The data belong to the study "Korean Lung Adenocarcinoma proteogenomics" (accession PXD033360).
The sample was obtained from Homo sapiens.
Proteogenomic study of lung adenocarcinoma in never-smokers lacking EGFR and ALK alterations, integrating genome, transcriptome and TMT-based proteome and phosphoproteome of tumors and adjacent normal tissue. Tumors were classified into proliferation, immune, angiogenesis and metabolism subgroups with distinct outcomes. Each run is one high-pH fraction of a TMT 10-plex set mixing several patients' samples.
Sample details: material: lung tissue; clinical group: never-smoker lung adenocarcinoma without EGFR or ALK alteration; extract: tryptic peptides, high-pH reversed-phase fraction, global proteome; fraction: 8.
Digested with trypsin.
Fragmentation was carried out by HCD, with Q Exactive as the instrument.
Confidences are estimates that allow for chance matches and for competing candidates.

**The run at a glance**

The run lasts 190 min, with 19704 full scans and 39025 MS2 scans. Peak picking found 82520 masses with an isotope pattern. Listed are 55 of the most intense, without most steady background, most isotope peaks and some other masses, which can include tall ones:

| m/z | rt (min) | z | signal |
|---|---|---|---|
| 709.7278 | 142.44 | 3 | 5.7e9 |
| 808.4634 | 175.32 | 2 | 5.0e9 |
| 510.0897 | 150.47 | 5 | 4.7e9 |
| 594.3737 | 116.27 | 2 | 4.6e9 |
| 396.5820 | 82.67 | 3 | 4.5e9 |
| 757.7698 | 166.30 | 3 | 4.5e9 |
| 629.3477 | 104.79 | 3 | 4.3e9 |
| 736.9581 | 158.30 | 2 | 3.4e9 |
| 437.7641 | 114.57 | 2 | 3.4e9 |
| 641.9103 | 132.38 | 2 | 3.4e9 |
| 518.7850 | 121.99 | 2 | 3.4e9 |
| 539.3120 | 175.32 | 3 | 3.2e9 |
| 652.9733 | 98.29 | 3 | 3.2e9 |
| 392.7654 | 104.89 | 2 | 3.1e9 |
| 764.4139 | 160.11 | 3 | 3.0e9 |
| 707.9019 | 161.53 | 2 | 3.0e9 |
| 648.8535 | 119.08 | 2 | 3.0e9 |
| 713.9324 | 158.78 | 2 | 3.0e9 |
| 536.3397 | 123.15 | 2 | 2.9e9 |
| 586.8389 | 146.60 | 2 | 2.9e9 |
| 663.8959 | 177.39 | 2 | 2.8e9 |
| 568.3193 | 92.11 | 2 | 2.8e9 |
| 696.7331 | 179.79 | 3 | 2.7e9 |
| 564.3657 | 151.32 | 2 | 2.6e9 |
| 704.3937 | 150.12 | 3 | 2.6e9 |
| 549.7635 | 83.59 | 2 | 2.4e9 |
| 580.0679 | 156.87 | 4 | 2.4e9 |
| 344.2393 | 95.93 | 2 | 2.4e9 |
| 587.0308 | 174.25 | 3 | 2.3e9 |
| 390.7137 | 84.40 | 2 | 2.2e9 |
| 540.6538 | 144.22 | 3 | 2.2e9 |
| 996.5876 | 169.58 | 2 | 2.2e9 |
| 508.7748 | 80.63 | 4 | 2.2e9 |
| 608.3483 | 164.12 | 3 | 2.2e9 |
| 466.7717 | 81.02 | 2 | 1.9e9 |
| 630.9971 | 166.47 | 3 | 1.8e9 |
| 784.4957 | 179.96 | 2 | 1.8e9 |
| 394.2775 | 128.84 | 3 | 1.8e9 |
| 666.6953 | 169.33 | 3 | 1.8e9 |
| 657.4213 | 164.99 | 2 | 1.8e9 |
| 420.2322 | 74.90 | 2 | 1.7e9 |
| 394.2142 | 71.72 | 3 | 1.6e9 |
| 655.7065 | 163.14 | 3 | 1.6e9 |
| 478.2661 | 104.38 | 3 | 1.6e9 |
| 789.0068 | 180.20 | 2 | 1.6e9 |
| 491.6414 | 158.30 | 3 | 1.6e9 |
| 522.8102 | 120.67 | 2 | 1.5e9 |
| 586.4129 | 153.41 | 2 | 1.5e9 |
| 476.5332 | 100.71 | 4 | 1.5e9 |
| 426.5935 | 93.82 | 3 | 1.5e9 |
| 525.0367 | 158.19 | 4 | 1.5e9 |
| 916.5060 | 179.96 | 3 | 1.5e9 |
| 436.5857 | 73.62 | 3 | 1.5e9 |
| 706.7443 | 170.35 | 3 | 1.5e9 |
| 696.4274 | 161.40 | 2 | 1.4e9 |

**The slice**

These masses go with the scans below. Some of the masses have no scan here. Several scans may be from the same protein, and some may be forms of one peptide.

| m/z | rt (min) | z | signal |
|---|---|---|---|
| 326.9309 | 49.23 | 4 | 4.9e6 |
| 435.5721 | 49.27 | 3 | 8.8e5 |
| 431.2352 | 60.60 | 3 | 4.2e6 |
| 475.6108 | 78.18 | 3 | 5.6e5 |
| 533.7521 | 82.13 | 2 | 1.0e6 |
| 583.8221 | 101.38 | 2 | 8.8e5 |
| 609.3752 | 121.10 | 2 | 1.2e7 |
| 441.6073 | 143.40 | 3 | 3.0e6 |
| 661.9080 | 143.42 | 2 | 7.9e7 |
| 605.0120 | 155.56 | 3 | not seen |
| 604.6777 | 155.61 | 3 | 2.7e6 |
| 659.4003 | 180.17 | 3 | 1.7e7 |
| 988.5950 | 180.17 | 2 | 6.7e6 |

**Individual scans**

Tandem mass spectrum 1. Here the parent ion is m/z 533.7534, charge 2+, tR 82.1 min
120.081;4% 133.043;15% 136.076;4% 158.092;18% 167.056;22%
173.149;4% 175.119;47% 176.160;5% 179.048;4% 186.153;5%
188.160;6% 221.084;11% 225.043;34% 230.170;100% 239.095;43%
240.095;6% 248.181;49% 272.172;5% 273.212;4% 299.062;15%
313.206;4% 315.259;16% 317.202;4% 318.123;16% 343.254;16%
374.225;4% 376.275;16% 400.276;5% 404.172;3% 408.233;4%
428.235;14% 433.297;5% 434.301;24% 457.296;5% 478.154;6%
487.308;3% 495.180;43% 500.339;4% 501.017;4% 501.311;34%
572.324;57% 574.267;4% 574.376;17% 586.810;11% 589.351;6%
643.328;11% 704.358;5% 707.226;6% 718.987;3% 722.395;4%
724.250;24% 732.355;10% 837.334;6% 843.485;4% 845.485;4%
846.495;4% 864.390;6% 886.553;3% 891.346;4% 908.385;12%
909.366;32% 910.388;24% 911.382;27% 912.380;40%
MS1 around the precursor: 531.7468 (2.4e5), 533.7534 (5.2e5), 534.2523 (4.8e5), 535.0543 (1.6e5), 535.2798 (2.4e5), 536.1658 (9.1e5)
Fragment annotation: 175.119 = y1+ +R | 495.180 = y3+ +C(+57.02)C(+57.02) | 724.250 = y6+ +GGD | 343.254 = b1+ +(+229.16)-I | 400.276 = b2+ +G | 457.296 = b3+ +G | 572.324 = b4+ +D | 732.355 = b5+ +C(+57.02) | 158.092 = y1-NH3+ | 318.123 = y2-NH3+ | 478.154 = y3-NH3+ | 707.226 = y6-NH3+ | 315.259 = a1+ | 704.358 = a5+ | 133.043 = imm(C(cam)) | 230.170 = whole tag
Plausible peptides:
1. (+229.16)-IGGDC(+57.02)C(+57.02)R (0.99)
Protein: Diacylglycerol lipase-beta (DAGLB, Q8NCG7)

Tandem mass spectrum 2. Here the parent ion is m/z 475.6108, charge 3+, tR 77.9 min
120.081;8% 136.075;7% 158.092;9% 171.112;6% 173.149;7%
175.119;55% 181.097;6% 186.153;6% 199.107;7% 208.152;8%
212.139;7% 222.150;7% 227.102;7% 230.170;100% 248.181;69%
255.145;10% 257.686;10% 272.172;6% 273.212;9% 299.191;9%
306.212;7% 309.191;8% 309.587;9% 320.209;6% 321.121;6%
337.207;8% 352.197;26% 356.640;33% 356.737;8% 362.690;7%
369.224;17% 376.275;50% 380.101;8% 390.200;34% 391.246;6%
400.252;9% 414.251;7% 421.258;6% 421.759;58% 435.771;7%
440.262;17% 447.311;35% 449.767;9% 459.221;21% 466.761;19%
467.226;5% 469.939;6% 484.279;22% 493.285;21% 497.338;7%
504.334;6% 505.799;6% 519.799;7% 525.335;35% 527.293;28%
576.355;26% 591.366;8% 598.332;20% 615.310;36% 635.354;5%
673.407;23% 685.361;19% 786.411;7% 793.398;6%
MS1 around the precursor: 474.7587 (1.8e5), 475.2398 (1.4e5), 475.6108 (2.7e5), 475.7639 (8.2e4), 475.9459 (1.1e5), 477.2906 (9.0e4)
Fragment annotation: 175.119 = y1+ +R | 272.172 = y2+ +P | 369.224 = y3+ +P | 440.262 = y4+ +A | 527.293 = y5+ +S | 598.332 = y6+ +A | 685.361 = y7+ +S | 786.411 = y8+ +T | 222.150 = b2++ +(+229.16)-RG | 320.209 = b4++ +VP | 414.251 = b6++ +TS | 449.767 = b7++ +A | 493.285 = b8++ +S | 158.092 = y1-NH3+ | 255.145 = y2-NH3+ | 352.197 = y3-NH3+ | 525.335 = b3-NH3+ | 484.279 = b8-H2O++ | 519.799 = b9-H2O++ | 469.939 = parent-NH3+++ | 230.170 = whole tag
Plausible peptides:
1. (+229.16)-RGVPTSASAPPR (0.99)
Protein: Bridge-like lipid transfer protein family member 2 (BLTP2, Q14667)

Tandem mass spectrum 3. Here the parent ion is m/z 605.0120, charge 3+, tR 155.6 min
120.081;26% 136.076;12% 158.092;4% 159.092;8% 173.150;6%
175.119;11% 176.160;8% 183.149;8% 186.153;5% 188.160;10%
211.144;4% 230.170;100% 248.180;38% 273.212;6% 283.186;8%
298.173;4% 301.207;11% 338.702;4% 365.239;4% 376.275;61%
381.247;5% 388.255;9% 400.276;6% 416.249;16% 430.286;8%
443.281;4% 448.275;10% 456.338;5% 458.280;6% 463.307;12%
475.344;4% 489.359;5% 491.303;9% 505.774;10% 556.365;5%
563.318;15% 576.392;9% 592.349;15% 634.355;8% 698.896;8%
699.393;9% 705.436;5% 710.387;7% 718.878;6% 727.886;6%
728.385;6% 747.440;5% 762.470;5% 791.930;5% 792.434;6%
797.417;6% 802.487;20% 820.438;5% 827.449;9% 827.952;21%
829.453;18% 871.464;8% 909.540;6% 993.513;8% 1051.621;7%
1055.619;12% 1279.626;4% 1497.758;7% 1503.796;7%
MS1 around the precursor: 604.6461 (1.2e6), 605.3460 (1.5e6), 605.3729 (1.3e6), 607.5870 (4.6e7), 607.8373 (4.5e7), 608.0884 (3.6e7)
Fragment annotation: 376.275 = y1+ +K(+229.16) | 491.303 = y2+ +D | 592.349 = y3+ +T | 705.436 = y4+ +L | 802.487 = y5+ +P | 698.896 = y10++ | 416.249 = b1+ +(+229.16)-W | 563.318 = b2+ +F | 710.387 = b3+ +F | 797.417 = b4+ +S | 505.774 = b6++ +GR | 718.878 = b10++ | 993.513 = b6-NH3+ | 388.255 = a1+ | 120.081 = imm(F) | 159.092 = imm(W) | 230.170 = whole tag | 699.393 = y10++ M+1
Plausible peptides:
1. (+229.16)-WFFSGRPLTDK(+229.16) as its M+1 isotope (0.99)
Protein: Ubiquitin domain-containing protein 2 (UBTD2, Q8WUN7)

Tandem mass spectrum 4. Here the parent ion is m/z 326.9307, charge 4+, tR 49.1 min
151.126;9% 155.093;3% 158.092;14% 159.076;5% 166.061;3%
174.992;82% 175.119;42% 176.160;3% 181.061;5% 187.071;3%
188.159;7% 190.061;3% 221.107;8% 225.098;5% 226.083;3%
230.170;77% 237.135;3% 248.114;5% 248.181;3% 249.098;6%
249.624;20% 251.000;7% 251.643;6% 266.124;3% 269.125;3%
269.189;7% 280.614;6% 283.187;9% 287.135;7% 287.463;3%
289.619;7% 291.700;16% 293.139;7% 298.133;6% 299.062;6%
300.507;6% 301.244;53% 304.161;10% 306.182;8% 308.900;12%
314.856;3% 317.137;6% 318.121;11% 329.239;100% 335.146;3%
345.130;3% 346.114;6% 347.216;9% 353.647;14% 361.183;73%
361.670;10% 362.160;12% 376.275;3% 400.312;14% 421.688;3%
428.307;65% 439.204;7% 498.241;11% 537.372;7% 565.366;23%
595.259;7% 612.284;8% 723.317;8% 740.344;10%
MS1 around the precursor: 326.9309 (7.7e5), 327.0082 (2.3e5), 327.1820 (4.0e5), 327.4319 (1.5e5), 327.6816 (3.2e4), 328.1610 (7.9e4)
Fragment annotation: 175.119 = y1+ +R | 304.161 = y2+ +E | 361.183 = y3+ +G | 498.241 = y4+ +H | 249.624 = y4++ | 612.284 = y5+ +N | 740.344 = y6+ +Q | 439.204 = y7++ +H | 293.139 = y7+++ | 329.239 = b1+ +(+229.16)-V | 428.307 = b2+ +V | 565.366 = b3+ +H | 283.187 = b3++ | 347.216 = b4++ +Q | 158.092 = y1-NH3+ | 287.135 = y2-NH3+ | 595.259 = y5-NH3+ | 298.133 = y5-NH3++ | 723.317 = y6-NH3+ | 361.670 = y6-H2O++ | 362.160 = y6-NH3++ | 301.244 = a1+ | 400.312 = a2+ | 537.372 = a3+ | 159.076 = int(GE-CO) | 187.071 = int(GE) | 237.135 = int(VH) | 266.124 = int(HQ) | 230.170 = whole tag
Plausible peptides:
1. (+229.16)-VVHQNHGER (0.99)
Protein: Unconventional myosin-Ic (MYO1C, O00159)

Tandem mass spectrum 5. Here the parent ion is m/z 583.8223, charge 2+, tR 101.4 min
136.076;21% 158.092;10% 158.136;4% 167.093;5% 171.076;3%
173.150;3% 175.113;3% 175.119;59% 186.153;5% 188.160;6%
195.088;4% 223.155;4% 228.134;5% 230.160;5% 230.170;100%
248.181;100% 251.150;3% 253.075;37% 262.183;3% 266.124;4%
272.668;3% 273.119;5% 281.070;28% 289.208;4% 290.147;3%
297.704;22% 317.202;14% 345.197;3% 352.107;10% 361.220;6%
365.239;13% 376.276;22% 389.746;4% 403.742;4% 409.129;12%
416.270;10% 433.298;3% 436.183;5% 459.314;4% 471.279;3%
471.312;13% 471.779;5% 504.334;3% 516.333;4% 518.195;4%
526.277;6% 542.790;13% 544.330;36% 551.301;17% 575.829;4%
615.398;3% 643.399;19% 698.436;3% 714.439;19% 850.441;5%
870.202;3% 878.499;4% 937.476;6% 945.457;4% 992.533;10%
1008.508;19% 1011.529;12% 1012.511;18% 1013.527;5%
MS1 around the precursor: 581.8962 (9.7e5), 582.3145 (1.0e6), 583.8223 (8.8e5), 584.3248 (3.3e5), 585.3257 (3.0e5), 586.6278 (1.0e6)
Fragment annotation: 175.119 = y1+ +R | 290.147 = y2+ +D | 850.441 = y7+ | 317.202 = b1+ +(+229.16)-S | 416.270 = b2+ +V | 544.330 = b3+ +Q | 643.399 = b4+ +V | 714.439 = b5+ +A | 992.533 = b7+ +YD | 158.092 = y1-NH3+ | 273.119 = y2-NH3+ | 436.183 = y3-NH3+ | 289.208 = a1+ | 516.333 = a3+ | 136.076 = imm(Y) | 230.170 = whole tag
Plausible peptides:
1. (+229.16)-SVQVAYDR (0.99)
Protein: Bromodomain and PHD finger-containing protein 3 (BRPF3, Q9ULD4)

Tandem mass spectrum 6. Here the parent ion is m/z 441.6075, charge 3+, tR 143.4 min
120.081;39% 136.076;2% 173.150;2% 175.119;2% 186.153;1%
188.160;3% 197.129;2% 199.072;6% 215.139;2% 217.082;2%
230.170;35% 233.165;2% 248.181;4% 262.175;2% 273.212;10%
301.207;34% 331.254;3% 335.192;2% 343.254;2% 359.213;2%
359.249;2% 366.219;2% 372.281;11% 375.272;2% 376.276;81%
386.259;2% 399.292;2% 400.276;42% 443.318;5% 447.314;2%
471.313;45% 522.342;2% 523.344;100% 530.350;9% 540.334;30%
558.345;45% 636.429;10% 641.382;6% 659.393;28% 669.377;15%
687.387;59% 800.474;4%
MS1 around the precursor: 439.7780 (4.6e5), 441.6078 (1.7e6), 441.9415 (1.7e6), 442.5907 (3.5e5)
Fragment annotation: 376.276 = y1+ +K(+229.16) | 523.344 = y2+ +F | 262.175 = y2++ | 636.429 = y3+ +I | 301.207 = b1+ +(+229.16)-A | 400.276 = b2+ +V | 471.313 = b3+ +A | 558.345 = b4+ +S | 687.387 = b5+ +E | 800.474 = b6+ +I | 359.249 = y1-NH3+ | 540.334 = b4-H2O+ | 669.377 = b5-H2O+ | 273.212 = a1+ | 372.281 = a2+ | 443.318 = a3+ | 530.350 = a4+ | 659.393 = a5+ | 199.072 = int(SE-H2O) | 217.082 = int(SE) | 120.081 = imm(F) | 230.170 = whole tag
Plausible peptides:
1. (+229.16)-AVASEIFK(+229.16) (0.99)
Protein: Unconventional myosin-Ic (MYO1C, O00159)

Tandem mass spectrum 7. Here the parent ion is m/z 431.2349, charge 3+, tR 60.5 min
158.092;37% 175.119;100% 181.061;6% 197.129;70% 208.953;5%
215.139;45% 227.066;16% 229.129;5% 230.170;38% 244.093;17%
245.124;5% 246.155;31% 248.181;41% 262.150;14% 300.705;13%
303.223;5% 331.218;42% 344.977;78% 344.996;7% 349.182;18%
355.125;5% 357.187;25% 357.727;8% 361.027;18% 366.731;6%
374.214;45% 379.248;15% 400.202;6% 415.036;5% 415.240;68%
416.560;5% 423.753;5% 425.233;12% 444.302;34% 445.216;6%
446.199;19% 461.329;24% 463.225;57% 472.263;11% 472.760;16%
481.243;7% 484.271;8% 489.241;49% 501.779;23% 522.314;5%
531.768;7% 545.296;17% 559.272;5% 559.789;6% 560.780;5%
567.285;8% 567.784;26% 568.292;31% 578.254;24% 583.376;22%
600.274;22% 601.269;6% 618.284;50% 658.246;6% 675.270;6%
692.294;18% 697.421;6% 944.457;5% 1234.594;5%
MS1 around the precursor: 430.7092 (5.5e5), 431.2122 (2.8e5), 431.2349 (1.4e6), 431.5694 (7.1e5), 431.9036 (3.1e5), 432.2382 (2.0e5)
Fragment annotation: 175.119 = y1+ +R | 262.150 = y2+ +S | 349.182 = y3+ +S | 463.225 = y4+ +N | 578.254 = y5+ +D | 692.294 = y6+ +N | 481.243 = y8++ +LR | 331.218 = b1+ +(+229.16)-T | 444.302 = b2+ +L | 300.705 = b3++ +R | 357.727 = b4++ +N | 415.240 = b5++ +D | 472.263 = b6++ +N | 158.092 = y1-NH3+ | 245.124 = y2-NH3+ | 445.216 = y4-H2O+ | 446.199 = y4-NH3+ | 675.270 = y6-NH3+ | 944.457 = y8-NH3+ | 583.376 = b3-NH3+ | 697.421 = b4-NH3+ | 303.223 = a1+ | 425.233 = parent-H2O+++ | 230.170 = whole tag
Plausible peptides:
1. (+229.16)-TLRNDNSSR (0.95)
Protein: Unconventional myosin-Ic (MYO1C, O00159) (or a close relative)

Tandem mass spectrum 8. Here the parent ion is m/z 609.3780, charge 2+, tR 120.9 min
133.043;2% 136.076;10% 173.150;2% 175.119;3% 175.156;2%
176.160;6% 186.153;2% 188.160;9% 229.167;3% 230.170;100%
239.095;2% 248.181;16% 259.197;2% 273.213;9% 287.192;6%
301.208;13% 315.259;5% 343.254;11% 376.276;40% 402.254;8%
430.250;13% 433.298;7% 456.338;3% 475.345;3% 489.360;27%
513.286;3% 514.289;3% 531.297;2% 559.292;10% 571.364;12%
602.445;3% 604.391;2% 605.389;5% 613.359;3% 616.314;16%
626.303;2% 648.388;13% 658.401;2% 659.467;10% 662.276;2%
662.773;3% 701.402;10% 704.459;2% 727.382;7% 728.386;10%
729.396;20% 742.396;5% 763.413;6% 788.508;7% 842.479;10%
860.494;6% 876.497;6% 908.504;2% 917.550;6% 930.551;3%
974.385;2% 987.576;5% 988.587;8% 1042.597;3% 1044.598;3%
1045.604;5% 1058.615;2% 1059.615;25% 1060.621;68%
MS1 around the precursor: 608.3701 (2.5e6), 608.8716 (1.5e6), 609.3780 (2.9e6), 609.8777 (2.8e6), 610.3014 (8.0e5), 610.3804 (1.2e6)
Fragment annotation: 376.276 = y1+ +K(+229.16) | 489.360 = y2+ +L | 602.445 = y3+ +I | 659.467 = y4+ +G | 788.508 = y5+ +E | 917.550 = y6+ +E | 301.208 = b1+ +(+229.16)-A | 430.250 = b2+ +E | 559.292 = b3+ +E | 616.314 = b4+ +G | 729.396 = b5+ +I | 842.479 = b6+ +L | 273.213 = a1+ | 402.254 = a2+ | 531.297 = a3+ | 701.402 = a5+ | 230.170 = whole tag
Plausible peptides:
1. (+229.16)-AEEGILK(+229.16) (0.99)
Protein: Telomerase protein component 1 (TEP1, Q99973)
Apparently also in the isolation window: (+229.16)-LLDSQGK(+229.16) (2+, m/z 609.88): 433.298 = y2+ | 456.338 = b2+ | 571.364 = b3+ | 648.388 = y4+ | 658.401 = b4+ | 763.413 = y5+ | 876.497 = y6+

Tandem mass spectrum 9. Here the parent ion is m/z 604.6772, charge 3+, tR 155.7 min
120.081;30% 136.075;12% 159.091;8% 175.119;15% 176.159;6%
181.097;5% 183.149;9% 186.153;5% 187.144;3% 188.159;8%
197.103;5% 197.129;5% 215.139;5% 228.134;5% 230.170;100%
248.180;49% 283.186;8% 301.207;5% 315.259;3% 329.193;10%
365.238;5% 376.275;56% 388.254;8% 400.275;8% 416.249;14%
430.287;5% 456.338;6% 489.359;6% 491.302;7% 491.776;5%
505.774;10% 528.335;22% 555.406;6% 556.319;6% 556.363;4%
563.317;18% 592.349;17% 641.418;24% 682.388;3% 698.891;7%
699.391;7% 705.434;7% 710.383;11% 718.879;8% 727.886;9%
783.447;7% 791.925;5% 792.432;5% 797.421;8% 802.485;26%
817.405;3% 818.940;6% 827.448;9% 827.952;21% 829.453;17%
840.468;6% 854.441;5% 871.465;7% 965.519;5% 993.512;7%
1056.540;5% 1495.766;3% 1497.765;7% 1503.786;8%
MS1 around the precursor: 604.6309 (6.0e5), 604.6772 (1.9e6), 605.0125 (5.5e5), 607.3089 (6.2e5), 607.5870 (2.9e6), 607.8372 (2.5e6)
Fragment annotation: 376.275 = y1+ +K(+229.16) | 491.302 = y2+ +D | 592.349 = y3+ +T | 705.434 = y4+ +L | 802.485 = y5+ +P | 698.891 = y10++ | 416.249 = b1+ +(+229.16)-W | 563.317 = b2+ +F | 710.383 = b3+ +F | 797.421 = b4+ +S | 854.441 = b5+ +G | 505.774 = b6++ +R | 718.879 = b10++ | 993.512 = b6-NH3+ | 388.254 = a1+ | 682.388 = a3+ | 120.081 = imm(F) | 159.091 = imm(W) | 230.170 = whole tag | 699.391 = y10++ M+1
Plausible peptides:
1. (+229.16)-WFFSGRPLTDK(+229.16) (0.99)
Protein: Ubiquitin domain-containing protein 2 (UBTD2, Q8WUN7)

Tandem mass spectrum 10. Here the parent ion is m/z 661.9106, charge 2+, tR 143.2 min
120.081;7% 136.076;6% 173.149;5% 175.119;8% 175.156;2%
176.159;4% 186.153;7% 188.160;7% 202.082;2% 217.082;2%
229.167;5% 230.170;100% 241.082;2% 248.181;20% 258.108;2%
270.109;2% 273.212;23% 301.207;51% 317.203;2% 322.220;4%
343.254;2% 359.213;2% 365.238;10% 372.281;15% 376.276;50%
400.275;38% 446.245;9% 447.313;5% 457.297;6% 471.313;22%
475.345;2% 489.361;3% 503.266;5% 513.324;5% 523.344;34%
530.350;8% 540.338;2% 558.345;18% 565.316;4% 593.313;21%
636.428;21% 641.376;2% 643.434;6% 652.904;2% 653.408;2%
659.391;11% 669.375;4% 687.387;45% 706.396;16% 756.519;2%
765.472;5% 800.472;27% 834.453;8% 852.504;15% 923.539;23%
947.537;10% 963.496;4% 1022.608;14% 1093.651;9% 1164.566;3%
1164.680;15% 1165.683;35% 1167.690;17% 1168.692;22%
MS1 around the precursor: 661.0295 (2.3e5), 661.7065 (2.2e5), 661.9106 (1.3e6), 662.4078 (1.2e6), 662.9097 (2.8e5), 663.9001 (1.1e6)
The same neutral mass as scan 6, at another charge and at about the same time. The peaks in common include that scan's b2+, b3+, b4+, b5+, b6+, y1+, y2+ and y3+.
Fragment annotation: 376.276 = y1+ +K(+229.16) | 523.344 = y2+ +F | 636.428 = y3+ +I | 765.472 = y4+ +E | 852.504 = y5+ +S | 923.539 = y6+ +A | 1022.608 = y7+ +V | 301.207 = b1+ +(+229.16)-A | 400.275 = b2+ +V | 471.313 = b3+ +A | 558.345 = b4+ +S | 687.387 = b5+ +E | 800.472 = b6+ +I | 947.537 = b7+ +F | 540.338 = b4-H2O+ | 669.375 = b5-H2O+ | 273.212 = a1+ | 372.281 = a2+ | 530.350 = a4+ | 659.391 = a5+ | 652.904 = parent-H2O++ | 217.082 = int(SE) | 120.081 = imm(F) | 230.170 = whole tag | 653.408 = parent-H2O++ M+1
Plausible peptides:
1. (+229.16)-AVASEIFK(+229.16) (0.99)
Protein: Unconventional myosin-Ic (MYO1C, O00159)

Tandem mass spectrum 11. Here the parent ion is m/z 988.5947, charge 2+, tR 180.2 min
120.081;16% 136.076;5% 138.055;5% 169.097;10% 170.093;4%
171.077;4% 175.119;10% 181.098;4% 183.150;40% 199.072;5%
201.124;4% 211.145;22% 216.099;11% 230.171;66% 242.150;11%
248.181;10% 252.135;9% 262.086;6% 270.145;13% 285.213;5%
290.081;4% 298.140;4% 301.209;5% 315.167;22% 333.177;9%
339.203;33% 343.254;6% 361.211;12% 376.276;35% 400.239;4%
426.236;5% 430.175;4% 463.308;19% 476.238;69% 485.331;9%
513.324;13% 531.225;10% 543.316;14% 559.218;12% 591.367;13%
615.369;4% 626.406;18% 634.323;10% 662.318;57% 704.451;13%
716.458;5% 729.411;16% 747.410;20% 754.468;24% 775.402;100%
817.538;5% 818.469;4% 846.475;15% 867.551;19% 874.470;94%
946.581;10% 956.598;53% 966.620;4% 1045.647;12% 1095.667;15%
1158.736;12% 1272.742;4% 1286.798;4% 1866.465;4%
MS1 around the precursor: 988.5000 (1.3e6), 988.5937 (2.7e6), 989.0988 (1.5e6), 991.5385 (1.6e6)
Fragment annotation: 376.276 = y1+ +K(+229.16) | 463.308 = y2+ +S | 591.367 = y3+ +Q | 704.451 = y4+ +L | 817.538 = y5+ +I | 946.581 = y6+ +E | 1045.647 = y7+ +V | 1158.736 = y8+ +L | 1286.798 = y9+ +Q | 818.469 = b5+ | 1272.742 = b9+ | 400.239 = b2-CH4SO+ | 513.324 = b3-CH4SO+ | 626.406 = b4-CH4SO+ | 754.468 = b5-CH4SO+ | 867.551 = b6-CH4SO+ | 966.620 = b7-CH4SO+ | 1095.667 = b8-CH4SO+ | 956.598 = parent-CH4SO++ | 230.171 = whole tag
Plausible peptides:
1. (+229.16)-M(+15.99)SLLQLVEILQSK(+229.16) (0.90)
Protein: Unconventional myosin-Ic (MYO1C, O00159)

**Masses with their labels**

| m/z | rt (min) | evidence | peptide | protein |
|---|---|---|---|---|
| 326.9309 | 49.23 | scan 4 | (+229.16)-VVHQNHGER | MYO1C |
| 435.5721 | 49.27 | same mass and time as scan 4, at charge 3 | (+229.16)-VVHQNHGER | MYO1C |
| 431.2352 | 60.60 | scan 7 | (+229.16)-TLRNDNSSR | MYO1C (or a close relative) |
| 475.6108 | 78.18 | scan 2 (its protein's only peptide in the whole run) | (+229.16)-RGVPTSASAPPR | BLTP2 (rests on one peptide) |
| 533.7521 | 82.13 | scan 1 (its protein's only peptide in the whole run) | (+229.16)-IGGDC(+57.02)C(+57.02)R | DAGLB (rests on one peptide) |
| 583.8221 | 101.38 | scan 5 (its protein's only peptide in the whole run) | (+229.16)-SVQVAYDR | BRPF3 (rests on one peptide) |
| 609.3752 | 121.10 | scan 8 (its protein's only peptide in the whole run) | (+229.16)-AEEGILK(+229.16) | TEP1 (rests on one peptide) |
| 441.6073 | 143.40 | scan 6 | (+229.16)-AVASEIFK(+229.16) | MYO1C |
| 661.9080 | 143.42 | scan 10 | (+229.16)-AVASEIFK(+229.16) | MYO1C |
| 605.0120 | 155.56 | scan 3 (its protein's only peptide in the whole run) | (+229.16)-WFFSGRPLTDK(+229.16) as its M+1 isotope | UBTD2 (rests on one peptide) |
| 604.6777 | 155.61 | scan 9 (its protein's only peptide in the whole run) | (+229.16)-WFFSGRPLTDK(+229.16) | UBTD2 (rests on one peptide) |
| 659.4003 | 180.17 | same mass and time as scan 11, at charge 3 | (+229.16)-M(+15.99)SLLQLVEILQSK(+229.16) | MYO1C |
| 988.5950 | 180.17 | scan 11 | (+229.16)-M(+15.99)SLLQLVEILQSK(+229.16) | MYO1C |

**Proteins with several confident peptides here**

- Scans 4, 6, 7, 10 and 11: 4 peptides of Unconventional myosin-Ic (MYO1C, O00159). These scans cover residues 189-197, 227-235, 606-618 and 875-882 of its 1063 residues. 1 of the peptides could also come from a close relative.